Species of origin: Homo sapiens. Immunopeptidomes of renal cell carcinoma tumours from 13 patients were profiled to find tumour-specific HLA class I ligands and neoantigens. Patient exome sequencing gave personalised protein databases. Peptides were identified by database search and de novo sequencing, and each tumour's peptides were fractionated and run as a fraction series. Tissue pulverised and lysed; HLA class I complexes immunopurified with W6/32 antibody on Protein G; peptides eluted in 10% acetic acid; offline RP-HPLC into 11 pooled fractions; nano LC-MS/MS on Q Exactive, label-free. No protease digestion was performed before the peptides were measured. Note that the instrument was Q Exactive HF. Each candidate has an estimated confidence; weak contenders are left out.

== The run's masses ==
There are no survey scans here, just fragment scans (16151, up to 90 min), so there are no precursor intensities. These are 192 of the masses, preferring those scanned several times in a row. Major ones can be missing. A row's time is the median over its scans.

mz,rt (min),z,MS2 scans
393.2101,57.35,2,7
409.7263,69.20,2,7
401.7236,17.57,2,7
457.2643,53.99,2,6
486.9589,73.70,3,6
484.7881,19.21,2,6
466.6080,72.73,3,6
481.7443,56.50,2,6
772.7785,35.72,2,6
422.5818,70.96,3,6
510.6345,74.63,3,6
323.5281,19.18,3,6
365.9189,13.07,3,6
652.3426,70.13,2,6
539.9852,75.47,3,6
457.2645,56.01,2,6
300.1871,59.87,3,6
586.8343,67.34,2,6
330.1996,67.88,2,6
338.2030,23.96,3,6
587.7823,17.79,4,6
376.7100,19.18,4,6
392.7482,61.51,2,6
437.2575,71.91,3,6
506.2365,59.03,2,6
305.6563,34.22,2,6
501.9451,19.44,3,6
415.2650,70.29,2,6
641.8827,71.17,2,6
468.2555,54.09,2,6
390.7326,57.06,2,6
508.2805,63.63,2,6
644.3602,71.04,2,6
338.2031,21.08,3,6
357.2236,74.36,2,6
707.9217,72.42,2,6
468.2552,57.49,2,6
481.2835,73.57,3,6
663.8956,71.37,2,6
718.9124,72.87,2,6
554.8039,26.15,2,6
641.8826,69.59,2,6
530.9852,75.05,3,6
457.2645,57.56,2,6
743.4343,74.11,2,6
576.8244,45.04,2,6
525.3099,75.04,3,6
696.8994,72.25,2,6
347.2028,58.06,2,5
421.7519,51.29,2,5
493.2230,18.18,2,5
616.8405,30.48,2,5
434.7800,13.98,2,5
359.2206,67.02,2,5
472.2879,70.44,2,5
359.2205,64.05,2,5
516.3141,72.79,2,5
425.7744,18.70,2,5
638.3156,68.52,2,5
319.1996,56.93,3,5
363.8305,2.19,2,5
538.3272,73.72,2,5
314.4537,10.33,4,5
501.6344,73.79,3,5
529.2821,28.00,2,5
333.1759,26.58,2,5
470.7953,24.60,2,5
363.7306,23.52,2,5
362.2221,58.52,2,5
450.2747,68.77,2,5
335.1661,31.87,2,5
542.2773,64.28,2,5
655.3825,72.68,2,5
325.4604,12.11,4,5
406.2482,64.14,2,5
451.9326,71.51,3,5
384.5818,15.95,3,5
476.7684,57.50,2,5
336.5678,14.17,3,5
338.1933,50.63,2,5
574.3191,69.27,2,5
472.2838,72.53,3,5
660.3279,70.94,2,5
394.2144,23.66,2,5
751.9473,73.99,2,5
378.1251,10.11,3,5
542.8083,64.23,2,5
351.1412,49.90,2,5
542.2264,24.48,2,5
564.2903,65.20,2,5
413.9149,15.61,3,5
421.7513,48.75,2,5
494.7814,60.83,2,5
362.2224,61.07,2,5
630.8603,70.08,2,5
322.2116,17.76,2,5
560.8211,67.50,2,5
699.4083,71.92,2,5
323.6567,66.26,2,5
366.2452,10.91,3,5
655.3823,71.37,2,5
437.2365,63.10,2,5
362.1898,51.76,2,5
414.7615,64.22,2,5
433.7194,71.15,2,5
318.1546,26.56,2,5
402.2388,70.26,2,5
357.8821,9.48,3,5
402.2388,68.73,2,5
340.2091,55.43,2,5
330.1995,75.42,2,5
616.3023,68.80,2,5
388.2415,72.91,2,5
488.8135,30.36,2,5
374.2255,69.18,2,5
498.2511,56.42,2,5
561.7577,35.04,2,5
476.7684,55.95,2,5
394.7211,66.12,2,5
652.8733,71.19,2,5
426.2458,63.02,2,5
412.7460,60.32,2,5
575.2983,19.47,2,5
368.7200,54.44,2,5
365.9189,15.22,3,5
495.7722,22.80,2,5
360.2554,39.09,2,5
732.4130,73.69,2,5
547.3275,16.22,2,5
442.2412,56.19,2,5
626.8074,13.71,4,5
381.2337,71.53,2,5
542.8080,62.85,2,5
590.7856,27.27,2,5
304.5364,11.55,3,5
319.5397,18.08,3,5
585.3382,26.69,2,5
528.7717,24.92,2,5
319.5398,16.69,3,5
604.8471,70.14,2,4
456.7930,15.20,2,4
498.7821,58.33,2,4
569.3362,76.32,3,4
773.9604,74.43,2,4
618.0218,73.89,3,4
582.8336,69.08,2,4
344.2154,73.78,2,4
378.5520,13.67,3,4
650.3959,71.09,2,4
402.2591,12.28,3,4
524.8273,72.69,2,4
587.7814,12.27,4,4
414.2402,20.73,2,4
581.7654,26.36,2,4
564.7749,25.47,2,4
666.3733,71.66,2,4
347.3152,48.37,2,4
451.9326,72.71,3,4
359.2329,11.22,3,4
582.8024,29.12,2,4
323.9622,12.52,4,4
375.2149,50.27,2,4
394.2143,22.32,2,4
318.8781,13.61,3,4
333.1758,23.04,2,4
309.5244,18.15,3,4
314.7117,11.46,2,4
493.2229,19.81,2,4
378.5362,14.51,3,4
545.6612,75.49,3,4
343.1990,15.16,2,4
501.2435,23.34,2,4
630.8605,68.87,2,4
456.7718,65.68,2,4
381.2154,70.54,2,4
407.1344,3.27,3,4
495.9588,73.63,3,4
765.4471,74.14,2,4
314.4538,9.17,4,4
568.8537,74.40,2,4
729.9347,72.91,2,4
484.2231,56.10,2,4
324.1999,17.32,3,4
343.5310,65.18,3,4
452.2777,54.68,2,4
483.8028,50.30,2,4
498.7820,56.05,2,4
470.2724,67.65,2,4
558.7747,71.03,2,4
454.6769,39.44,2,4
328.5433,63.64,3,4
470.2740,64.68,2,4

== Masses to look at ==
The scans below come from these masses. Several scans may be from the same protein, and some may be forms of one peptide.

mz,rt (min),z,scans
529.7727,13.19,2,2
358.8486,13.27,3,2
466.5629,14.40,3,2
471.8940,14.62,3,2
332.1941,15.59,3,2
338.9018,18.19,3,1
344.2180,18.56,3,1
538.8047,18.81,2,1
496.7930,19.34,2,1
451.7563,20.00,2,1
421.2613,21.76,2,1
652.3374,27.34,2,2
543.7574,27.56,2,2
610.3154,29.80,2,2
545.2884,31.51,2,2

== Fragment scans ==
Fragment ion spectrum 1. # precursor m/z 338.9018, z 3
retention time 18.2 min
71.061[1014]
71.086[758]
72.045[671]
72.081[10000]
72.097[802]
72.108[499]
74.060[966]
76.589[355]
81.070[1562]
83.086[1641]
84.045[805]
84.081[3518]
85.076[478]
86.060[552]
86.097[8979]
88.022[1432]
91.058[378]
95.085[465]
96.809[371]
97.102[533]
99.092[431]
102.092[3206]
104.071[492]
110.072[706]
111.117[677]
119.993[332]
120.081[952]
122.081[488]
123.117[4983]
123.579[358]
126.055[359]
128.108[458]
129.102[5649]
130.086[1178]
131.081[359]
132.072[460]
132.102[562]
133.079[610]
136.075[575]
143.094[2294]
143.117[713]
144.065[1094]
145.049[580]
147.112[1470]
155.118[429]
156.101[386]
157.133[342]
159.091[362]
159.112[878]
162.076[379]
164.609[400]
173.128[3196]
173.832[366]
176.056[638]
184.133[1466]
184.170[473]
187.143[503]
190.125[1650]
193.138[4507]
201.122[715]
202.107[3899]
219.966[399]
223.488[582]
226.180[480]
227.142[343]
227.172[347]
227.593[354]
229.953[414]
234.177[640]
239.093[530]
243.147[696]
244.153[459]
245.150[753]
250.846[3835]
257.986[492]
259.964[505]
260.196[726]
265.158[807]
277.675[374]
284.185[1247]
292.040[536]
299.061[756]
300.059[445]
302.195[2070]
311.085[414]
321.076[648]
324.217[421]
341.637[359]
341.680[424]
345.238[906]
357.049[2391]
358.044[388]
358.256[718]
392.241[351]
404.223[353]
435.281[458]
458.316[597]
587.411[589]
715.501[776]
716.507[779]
Sequence: VTVKTIIIK
Match confidence: almost certain, 99%
Assignments:
72.081 → V immonium
74.060 → y1^2+
84.081 → K-NH3 immonium
86.097 → L/I immonium
129.102 → y1-H2O
130.086 → y1-NH3
147.112 → y1
173.128 → a2
187.143 → y3^2+
201.122 → b2
260.196 → y2
358.256 → y6^2+
458.316 → y8^2+
587.411 → y5
715.501 → y6

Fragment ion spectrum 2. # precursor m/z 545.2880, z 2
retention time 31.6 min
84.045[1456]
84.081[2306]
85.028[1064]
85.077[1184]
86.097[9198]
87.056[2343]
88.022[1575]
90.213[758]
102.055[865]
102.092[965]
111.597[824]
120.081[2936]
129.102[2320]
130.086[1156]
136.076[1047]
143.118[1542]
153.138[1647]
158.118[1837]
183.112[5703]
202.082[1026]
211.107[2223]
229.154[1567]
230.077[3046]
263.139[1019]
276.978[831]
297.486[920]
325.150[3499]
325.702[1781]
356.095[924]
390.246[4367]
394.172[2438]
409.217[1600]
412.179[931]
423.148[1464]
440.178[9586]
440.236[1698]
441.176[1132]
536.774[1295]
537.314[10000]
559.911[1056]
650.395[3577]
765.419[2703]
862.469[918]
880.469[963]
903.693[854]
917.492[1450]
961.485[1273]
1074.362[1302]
Sequence: [Gln->pyro-Glu]-QVNDLFSRK
Match confidence: almost certain, 99%
Assignments:
84.045 → a1
84.081 → K-NH3 immonium
86.097 → L/I immonium
87.056 → N immonium
120.081 → F immonium
129.102 → y1-H2O
130.086 → y1-NH3
183.112 → a2
202.082 → int. ND-CO
211.107 → b2
230.077 → int. ND
325.150 → b3
325.702 → y5^2+
390.246 → y3
412.179 → a4
423.148 → b4-NH3
440.178 → b4
440.236 → y7^2+
536.774 → p-NH3^2+
537.314 → y4
650.395 → y5
765.419 → y6

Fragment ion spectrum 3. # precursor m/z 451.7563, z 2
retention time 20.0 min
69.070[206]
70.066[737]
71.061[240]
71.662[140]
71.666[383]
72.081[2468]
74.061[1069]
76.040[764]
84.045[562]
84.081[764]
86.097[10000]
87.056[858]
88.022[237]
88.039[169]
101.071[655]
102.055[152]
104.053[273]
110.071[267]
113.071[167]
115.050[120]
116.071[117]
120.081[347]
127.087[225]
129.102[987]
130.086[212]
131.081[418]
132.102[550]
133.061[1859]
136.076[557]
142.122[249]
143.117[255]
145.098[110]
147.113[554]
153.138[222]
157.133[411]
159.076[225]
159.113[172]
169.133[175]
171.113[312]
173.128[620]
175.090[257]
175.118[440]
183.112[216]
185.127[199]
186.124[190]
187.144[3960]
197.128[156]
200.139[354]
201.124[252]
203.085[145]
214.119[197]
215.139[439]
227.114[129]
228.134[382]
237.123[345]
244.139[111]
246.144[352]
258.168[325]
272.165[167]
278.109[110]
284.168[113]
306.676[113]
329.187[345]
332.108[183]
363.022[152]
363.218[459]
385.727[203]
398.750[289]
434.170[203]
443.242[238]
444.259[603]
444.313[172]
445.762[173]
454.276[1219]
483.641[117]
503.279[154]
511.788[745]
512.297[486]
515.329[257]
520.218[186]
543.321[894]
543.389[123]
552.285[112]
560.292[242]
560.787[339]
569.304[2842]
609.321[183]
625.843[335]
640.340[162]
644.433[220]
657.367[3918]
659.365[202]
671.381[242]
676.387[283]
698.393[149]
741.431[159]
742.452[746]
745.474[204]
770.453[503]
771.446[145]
Sequence: SRSLVNLGG
Match confidence: highly likely, 95%
Assignments:
72.081 → V immonium
76.040 → y1
86.097 → L/I immonium
87.056 → N immonium
115.050 → y2-H2O
133.061 → y2
143.117 → int. LG-CO
171.113 → int. LG
173.128 → int. SL-CO
183.112 → int. SL-H2O
201.124 → int. SL
214.119 → b4-NH3^2+
227.114 → b2-NH3
228.134 → y3-H2O
244.139 → b2
246.144 → y3
272.165 → b5^2+
329.187 → b6^2+
385.727 → b7^2+
443.242 → p-NH3^2+
444.259 → b4
515.329 → a5
543.321 → b5
640.340 → b6-NH3
657.367 → b6
659.365 → y7
742.452 → a7
770.453 → b7

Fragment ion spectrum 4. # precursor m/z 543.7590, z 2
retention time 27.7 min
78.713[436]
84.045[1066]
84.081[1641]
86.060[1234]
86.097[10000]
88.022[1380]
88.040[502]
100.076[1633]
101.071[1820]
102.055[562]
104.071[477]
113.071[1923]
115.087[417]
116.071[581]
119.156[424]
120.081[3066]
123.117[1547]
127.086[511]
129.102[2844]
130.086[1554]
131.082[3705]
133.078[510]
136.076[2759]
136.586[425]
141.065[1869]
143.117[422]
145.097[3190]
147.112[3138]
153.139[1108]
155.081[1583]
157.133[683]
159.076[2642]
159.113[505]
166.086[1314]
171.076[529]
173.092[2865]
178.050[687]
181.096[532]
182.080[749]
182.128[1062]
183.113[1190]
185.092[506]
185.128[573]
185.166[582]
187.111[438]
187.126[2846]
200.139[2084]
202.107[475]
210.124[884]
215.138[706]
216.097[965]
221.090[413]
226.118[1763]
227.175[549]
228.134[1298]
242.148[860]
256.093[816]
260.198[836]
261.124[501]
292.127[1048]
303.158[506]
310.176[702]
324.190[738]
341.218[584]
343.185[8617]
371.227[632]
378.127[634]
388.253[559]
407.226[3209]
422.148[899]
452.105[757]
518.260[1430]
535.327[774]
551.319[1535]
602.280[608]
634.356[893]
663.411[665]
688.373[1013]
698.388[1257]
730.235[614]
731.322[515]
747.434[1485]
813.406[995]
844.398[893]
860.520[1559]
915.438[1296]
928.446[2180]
Sequence: GTDDFYQLK
Match confidence: almost certain, 99%
Assignments:
84.045 → Q-NH3 immonium
84.081 → K-NH3 immonium
86.097 → L/I immonium
88.040 → D immonium
101.071 → Q immonium
120.081 → F immonium
129.102 → y1-H2O
130.086 → y1-NH3
131.082 → a2
136.076 → Y immonium
141.065 → b2-H2O
147.112 → y1
159.076 → b2
256.093 → b3-H2O
260.198 → y2
371.227 → y3-NH3
378.127 → int. DDF
388.253 → y3
551.319 → y4
698.388 → y5
813.406 → y6
928.446 → y7

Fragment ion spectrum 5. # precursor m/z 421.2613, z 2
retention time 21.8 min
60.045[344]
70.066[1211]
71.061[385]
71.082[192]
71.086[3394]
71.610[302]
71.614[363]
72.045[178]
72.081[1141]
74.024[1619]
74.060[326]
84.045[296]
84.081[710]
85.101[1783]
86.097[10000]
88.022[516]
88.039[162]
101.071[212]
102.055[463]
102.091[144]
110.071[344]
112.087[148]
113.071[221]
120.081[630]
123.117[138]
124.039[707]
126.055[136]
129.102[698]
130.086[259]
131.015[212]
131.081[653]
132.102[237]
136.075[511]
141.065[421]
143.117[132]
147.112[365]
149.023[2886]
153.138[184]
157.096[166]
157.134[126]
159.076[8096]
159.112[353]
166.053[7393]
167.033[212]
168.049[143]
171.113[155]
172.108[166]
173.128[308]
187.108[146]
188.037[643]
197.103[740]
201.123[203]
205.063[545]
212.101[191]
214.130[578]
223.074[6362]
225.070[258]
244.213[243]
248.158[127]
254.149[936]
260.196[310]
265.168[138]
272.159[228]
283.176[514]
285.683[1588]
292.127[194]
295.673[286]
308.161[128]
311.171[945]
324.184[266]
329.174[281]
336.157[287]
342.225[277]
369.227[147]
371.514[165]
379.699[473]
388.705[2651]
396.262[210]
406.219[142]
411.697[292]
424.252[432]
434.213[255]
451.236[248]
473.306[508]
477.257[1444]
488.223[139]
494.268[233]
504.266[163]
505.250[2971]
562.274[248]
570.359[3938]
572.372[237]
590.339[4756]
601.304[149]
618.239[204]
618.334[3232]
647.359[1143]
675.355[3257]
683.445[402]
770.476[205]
Sequence: ASLPGGVLK
Match confidence: almost certain, 98%
Assignments:
60.045 → S immonium
70.066 → P immonium
72.081 → V immonium
84.081 → K-NH3 immonium
86.097 → L/I immonium
129.102 → y1-H2O
130.086 → y1-NH3
131.081 → a2
141.065 → b2-H2O
147.112 → y1
159.076 → b2
212.101 → int. PGG
254.149 → b3-H2O
260.196 → y2
272.159 → b3
285.683 → y6^2+
311.171 → int. PGGV
342.225 → y7^2+
424.252 → int. PGGVL
473.306 → y5
570.359 → y6
683.445 → y7
770.476 → y8

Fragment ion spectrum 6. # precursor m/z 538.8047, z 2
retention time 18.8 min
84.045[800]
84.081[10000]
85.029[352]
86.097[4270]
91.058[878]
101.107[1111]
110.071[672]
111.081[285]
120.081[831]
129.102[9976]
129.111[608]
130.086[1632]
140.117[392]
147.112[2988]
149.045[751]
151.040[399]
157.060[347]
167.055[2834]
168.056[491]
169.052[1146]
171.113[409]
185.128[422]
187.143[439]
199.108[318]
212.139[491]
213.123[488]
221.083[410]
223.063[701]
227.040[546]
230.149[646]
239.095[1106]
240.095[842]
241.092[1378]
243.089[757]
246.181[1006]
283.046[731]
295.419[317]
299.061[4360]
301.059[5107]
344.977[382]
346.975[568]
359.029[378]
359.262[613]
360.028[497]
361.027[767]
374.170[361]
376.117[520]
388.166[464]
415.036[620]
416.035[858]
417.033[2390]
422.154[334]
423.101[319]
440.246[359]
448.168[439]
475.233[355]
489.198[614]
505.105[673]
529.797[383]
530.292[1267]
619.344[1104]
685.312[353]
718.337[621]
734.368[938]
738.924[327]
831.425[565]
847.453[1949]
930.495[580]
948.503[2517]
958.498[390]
Sequence: KTIDMELVK
Match confidence: almost certain, 99%
Assignments:
84.045 → E-H2O immonium
84.081 → K-NH3 immonium
86.097 → L/I immonium
101.107 → a1
129.102 → y1-H2O
130.086 → y1-NH3
147.112 → y1
212.139 → b2-H2O
213.123 → b2-NH3
230.149 → b2
246.181 → y2
359.262 → y3
374.170 → int. MEL
376.117 → int. DME
440.246 → b4-H2O
489.198 → int. IDME
529.797 → p-H2O^2+
530.292 → p-NH3^2+
619.344 → y5
718.337 → b6
734.368 → y6
831.425 → b7
847.453 → y7
930.495 → b8
948.503 → y8

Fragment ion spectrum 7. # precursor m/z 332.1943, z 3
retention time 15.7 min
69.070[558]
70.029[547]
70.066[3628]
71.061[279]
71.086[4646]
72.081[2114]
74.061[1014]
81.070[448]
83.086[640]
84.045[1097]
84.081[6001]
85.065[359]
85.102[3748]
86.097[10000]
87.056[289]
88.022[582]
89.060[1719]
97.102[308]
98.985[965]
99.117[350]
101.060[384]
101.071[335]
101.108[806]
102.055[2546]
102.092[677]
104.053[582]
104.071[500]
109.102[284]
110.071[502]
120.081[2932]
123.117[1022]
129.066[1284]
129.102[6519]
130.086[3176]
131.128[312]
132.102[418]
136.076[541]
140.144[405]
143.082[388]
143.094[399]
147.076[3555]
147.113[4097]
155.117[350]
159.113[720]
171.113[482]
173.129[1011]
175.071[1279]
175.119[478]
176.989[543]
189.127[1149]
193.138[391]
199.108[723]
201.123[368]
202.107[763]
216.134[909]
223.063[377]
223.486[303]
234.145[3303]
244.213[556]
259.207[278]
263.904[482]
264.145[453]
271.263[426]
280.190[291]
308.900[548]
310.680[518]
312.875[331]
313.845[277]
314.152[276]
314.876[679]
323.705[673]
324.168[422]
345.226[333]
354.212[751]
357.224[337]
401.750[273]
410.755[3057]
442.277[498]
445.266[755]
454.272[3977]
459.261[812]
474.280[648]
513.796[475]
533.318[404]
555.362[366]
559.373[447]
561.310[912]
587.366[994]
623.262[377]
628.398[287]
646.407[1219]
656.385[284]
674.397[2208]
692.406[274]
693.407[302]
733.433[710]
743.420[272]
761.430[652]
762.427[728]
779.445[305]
Sequence: SSIRGFLSK
Match confidence: almost certain, 98%
Assignments:
74.061 → y1^2+
84.081 → K-NH3 immonium
86.097 → L/I immonium
101.108 → K immonium
120.081 → F immonium
129.102 → y1-H2O
130.086 → y1-NH3
147.076 → a2
147.113 → y1
175.071 → b2
216.134 → y2-H2O
234.145 → y2
354.212 → y6^2+
357.224 → int. SIR
401.750 → y7-H2O^2+
410.755 → y7^2+
445.266 → y8-H2O^2+
454.272 → y8^2+
474.280 → int. IRGF
733.433 → a7
743.420 → b7-H2O
761.430 → b7

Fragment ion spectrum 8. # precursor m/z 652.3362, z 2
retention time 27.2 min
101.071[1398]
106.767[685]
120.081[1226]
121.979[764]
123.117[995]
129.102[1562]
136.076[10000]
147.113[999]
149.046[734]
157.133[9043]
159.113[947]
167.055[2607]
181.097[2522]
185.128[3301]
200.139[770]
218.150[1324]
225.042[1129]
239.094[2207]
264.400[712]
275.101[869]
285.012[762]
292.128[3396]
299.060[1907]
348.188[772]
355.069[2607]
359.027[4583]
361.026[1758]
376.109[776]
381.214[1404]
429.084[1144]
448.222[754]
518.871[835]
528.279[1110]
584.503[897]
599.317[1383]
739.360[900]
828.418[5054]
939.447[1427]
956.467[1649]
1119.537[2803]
Sequence: AIYQTQAFYAK
Match confidence: almost certain, 99%
Assignments:
101.071 → Q immonium
120.081 → F immonium
129.102 → y1-H2O
136.076 → Y immonium
147.113 → y1
157.133 → a2
185.128 → b2
200.139 → y2-H2O
218.150 → y2
292.128 → int. YQ
348.188 → b3
381.214 → y3
528.279 → y4
599.317 → y5
828.418 → y7
939.447 → y8-NH3
956.467 → y8
1119.537 → y9

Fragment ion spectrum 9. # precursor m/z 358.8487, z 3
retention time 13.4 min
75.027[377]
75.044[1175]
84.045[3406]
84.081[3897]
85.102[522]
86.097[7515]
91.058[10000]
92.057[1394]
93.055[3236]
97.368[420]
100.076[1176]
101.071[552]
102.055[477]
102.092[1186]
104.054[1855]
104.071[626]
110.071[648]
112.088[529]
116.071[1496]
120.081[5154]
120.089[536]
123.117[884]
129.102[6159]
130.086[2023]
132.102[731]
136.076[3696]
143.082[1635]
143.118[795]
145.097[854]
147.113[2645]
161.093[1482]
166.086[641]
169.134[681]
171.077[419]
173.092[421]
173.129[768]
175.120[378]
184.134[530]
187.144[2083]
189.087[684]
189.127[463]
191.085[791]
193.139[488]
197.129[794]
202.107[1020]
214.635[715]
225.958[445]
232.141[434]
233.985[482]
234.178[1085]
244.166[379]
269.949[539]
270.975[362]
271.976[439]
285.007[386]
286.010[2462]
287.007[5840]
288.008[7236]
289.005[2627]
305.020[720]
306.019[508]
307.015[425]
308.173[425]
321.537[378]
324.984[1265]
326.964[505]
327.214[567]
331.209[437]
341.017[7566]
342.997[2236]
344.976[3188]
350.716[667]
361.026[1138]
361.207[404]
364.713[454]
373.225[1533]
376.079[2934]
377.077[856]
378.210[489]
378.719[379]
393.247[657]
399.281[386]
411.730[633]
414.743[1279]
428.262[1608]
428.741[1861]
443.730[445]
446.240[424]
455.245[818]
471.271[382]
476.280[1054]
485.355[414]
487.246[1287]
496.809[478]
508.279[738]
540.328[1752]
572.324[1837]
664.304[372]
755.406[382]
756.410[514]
Sequence: TSMSKM[Oxidation]FVK
Match confidence: highly likely, 90%
Assignments:
84.081 → K-NH3 immonium
104.054 → M immonium
120.081 → F immonium
129.102 → y1-H2O
130.086 → y1-NH3
147.113 → y1
161.093 → a2
171.077 → b2-H2O
189.087 → b2
197.129 → y3^2+
378.210 → y6^2+
393.247 → y3
411.730 → y7-CH4SO^2+
443.730 → y7^2+
455.245 → y8-CH4SO^2+
487.246 → y8^2+
755.406 → y6

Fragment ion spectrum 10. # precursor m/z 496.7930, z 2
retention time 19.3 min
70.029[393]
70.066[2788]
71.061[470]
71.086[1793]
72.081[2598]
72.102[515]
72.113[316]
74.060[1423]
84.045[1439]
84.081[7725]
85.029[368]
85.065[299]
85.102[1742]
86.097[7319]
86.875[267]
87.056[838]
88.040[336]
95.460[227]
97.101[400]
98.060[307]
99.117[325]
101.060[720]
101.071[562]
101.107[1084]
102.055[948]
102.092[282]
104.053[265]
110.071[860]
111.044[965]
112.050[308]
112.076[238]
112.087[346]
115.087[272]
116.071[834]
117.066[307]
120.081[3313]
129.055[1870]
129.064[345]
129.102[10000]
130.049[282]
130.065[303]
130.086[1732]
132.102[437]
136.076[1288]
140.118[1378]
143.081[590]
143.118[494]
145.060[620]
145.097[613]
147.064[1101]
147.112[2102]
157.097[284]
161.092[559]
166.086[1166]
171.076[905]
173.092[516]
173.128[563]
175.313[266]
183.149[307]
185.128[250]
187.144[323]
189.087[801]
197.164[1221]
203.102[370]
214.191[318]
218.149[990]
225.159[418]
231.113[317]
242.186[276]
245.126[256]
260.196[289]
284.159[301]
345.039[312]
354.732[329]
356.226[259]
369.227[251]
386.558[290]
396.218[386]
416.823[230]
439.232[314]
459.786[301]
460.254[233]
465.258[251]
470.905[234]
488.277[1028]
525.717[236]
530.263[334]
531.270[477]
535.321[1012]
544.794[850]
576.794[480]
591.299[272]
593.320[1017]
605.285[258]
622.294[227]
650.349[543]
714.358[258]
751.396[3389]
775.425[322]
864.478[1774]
Sequence: KITDFGLAK
Match confidence: almost certain, 99%
Assignments:
74.060 → T immonium
84.081 → K-NH3 immonium
86.097 → L/I immonium
88.040 → D immonium
101.107 → a1
120.081 → F immonium
129.102 → y1-H2O
130.086 → y1-NH3
147.112 → y1
214.191 → a2
218.149 → y2
225.159 → b2-NH3
242.186 → b2
488.277 → p-NH3^2+
535.321 → y5
650.349 → y6
751.396 → y7
775.425 → b7
864.478 → y8

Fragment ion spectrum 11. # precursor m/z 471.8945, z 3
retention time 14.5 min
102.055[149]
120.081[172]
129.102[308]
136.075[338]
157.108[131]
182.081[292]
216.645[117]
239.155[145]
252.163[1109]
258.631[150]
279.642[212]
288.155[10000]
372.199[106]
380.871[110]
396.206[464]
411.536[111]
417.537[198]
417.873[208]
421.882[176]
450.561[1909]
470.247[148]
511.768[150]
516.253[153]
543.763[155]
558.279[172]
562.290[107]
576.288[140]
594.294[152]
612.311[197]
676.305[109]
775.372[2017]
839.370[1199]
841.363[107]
Sequence: RRFDPARGM[Oxidation]EY
Match confidence: highly likely, 90%
Assignments:
102.055 → E immonium
120.081 → F immonium
136.075 → Y immonium
157.108 → b2^2+
182.081 → y1
279.642 → b4-NH3^2+
288.155 → b4^2+
372.199 → b6^2+
450.561 → p-CH4SO^3+
470.247 → b8-NH3^2+
516.253 → int. RFDP
543.763 → b9-NH3^2+
558.279 → b4-NH3
775.372 → y7-CH4SO
839.370 → y7

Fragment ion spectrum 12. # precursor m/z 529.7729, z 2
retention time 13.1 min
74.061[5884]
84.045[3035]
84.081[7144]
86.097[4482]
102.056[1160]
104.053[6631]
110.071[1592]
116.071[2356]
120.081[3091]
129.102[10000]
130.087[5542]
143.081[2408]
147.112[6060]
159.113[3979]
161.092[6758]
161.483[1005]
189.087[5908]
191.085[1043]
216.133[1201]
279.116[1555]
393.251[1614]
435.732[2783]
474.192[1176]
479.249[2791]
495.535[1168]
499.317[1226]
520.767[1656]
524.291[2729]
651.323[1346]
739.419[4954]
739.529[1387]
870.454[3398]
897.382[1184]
Relative to scan 9, the neutral mass is about 15.99 Da lighter. Shared peaks include that scan's b2, y1 and y3. Moved by the same mass, divided by the ion's charge: scan 9's y6 to 739.419, y7^2+ to 435.732, y8^2+ to 479.249.
Sequence: TSMSKMFVK
Match confidence: almost certain, 99%
Assignments:
74.061 → a1
84.081 → K-NH3 immonium
104.053 → M immonium
120.081 → F immonium
129.102 → y1-H2O
130.087 → y1-NH3
147.112 → y1
161.092 → a2
189.087 → b2
216.133 → int. SK
279.116 → int. MF
393.251 → y3
435.732 → y7^2+
479.249 → y8^2+
520.767 → p-H2O^2+
524.291 → y4
739.419 → y6
870.454 → y7

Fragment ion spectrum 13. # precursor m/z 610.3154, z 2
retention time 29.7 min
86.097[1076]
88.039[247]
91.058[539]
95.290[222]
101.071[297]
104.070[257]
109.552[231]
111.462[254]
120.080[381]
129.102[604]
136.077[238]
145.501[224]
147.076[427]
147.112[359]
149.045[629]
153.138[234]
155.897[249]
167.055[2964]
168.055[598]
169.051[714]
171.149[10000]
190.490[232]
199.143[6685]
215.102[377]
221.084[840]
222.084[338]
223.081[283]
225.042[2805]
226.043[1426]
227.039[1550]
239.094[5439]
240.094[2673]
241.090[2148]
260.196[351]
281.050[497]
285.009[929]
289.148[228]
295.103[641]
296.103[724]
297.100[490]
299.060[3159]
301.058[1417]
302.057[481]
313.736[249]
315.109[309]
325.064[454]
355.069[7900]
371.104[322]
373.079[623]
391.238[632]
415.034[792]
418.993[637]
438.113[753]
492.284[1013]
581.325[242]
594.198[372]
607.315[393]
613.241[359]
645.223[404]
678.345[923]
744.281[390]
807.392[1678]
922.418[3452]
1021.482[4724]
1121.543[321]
Sequence: VVVDEADTMLK
Match confidence: almost certain, 99%
Assignments:
86.097 → L/I immonium
88.039 → D immonium
129.102 → y1-H2O
147.112 → y1
171.149 → a2
199.143 → b2
260.196 → y2
391.238 → y3
492.284 → y4
607.315 → y5
678.345 → y6
807.392 → y7
922.418 → y8
1021.482 → y9

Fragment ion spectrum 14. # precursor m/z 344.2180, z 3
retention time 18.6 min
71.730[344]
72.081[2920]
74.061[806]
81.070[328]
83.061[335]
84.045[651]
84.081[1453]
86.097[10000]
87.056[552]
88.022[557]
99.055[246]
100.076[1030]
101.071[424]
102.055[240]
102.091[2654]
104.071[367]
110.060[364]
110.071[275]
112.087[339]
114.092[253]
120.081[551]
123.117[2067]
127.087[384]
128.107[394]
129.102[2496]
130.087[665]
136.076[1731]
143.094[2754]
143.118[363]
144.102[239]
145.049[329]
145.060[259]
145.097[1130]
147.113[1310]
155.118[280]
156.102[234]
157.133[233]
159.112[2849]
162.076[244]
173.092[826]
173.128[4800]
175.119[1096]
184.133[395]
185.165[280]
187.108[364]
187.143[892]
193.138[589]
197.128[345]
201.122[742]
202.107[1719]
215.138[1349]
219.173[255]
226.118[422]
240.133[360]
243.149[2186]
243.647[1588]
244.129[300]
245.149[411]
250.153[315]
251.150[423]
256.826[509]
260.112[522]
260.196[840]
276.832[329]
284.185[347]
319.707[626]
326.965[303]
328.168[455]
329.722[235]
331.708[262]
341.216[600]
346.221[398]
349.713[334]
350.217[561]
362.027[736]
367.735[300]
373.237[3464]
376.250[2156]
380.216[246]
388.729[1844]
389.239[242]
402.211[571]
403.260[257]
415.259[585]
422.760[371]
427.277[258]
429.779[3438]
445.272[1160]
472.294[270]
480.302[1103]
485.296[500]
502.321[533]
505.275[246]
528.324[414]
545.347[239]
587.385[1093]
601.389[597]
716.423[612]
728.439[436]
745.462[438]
Sequence: ATISITLRR
Match confidence: almost certain, 99%
Assignments:
74.061 → T immonium
86.097 → L/I immonium
112.087 → R-NH3 immonium
145.097 → a2
173.092 → b2
175.119 → y1
329.722 → y5^2+
373.237 → y6^2+
427.277 → y3-NH3
429.779 → y7^2+
480.302 → y8^2+
528.324 → y4-NH3
545.347 → y4
728.439 → y6-NH3
745.462 → y6

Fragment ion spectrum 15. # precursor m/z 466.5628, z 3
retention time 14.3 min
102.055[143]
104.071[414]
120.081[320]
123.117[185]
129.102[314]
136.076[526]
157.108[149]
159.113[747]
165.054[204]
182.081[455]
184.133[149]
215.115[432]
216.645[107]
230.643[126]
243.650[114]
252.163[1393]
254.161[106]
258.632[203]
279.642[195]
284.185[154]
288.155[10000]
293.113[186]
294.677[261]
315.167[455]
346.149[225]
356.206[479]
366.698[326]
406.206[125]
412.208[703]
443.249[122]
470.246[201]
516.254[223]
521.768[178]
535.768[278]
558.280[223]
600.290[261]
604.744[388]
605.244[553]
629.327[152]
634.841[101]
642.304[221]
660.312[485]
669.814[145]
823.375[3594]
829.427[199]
Relative to scan 11, the neutral mass is about 16.00 Da lighter. Recurring here: scan 11's b2^2+, b4^2+ and y1. Shifted by that mass: scan 11's y7 to 823.375.
Sequence: RRFDPARGMEY
Match confidence: highly likely, 90%
Assignments:
102.055 → E immonium
120.081 → F immonium
136.076 → Y immonium
157.108 → b2^2+
182.081 → y1
230.643 → b3^2+
279.642 → b4-NH3^2+
288.155 → b4^2+
293.113 → y2-H2O
443.249 → b3-NH3
470.246 → b8-NH3^2+
516.254 → int. RFDP
535.768 → b9-NH3^2+
558.280 → b4-NH3
600.290 → b10-NH3^2+
642.304 → int. PARGME
823.375 → y7

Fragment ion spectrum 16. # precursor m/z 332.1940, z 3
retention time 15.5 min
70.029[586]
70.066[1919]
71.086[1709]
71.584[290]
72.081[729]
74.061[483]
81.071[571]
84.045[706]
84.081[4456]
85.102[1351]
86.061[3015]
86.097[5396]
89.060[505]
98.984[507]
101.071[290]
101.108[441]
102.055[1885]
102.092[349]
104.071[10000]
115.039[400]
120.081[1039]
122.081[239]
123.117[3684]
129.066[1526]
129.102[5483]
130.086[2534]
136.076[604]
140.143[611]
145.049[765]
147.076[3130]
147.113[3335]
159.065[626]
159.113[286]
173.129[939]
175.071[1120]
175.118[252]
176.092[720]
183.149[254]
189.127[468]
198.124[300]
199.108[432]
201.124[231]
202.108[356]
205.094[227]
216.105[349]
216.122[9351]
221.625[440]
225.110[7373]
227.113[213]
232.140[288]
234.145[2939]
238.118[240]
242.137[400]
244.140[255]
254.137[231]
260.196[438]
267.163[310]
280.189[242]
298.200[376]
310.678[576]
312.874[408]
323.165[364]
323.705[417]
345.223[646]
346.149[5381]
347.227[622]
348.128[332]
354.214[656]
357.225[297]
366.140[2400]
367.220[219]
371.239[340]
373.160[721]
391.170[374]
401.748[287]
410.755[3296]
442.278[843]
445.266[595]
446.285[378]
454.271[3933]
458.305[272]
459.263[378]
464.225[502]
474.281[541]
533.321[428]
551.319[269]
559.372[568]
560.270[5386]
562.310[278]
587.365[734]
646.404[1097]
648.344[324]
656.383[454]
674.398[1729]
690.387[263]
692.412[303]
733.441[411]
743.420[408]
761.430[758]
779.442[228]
The same precursor as scan 7 and at about the same time. Recurring here: scan 7's b2, b7, y1, y1^2+, y2, y6^2+, y7^2+ and y8^2+.
Sequence: SSIRGFLSK
Match confidence: almost certain, 99%
Assignments:
74.061 → y1^2+
84.081 → K-NH3 immonium
86.097 → L/I immonium
101.108 → K immonium
120.081 → F immonium
129.102 → y1-H2O
130.086 → y1-NH3
147.076 → a2
147.113 → y1
175.071 → b2
234.145 → y2
242.137 → b5-H2O^2+
347.227 → y3
354.214 → y6^2+
357.225 → int. SIR
401.748 → y7-H2O^2+
410.755 → y7^2+
445.266 → y8-H2O^2+
454.271 → y8^2+
474.281 → int. IRGF
551.319 → y5
648.344 → b6
690.387 → y6-NH3
743.420 → b7-H2O
761.430 → b7

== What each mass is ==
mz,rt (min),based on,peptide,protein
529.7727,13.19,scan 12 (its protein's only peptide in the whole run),TSMSKMFVK,ATP2A2 (rests on one peptide)
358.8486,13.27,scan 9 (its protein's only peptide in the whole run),TSMSKM[Oxidation]FVK,ATP2A2 (rests on one peptide)
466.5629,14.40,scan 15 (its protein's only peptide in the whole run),RRFDPARGMEY,CHPF (or a close relative) (rests on one peptide)
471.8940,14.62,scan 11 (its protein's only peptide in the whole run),RRFDPARGM[Oxidation]EY,CHPF (or a close relative) (rests on one peptide)
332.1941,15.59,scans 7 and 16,SSIRGFLSK,RNF213
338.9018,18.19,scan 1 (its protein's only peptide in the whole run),VTVKTIIIK,TADA2B (rests on one peptide)
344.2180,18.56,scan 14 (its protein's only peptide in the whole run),ATISITLRR,THG1L (rests on one peptide)
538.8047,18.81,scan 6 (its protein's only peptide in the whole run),KTIDMELVK,TGFB1 (rests on one peptide)
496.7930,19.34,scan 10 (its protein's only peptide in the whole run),KITDFGLAK,EGFR (rests on one peptide)
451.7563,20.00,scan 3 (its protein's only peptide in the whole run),SRSLVNLGG,"KRT1 (or a close relative), a contaminant (rests on one peptide)"
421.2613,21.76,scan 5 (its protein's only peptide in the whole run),ASLPGGVLK,GPRIN3 (rests on one peptide)
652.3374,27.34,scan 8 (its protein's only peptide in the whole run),AIYQTQAFYAK,ARRDC3 (rests on one peptide)
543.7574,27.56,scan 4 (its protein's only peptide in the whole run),GTDDFYQLK,STK40 (rests on one peptide)
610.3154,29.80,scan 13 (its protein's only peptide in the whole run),VVVDEADTMLK,DDX59 (rests on one peptide)
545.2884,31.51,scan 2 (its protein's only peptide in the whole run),[Gln->pyro-Glu]-QVNDLFSRK,GTF2IRD2 (or a close relative) (rests on one peptide)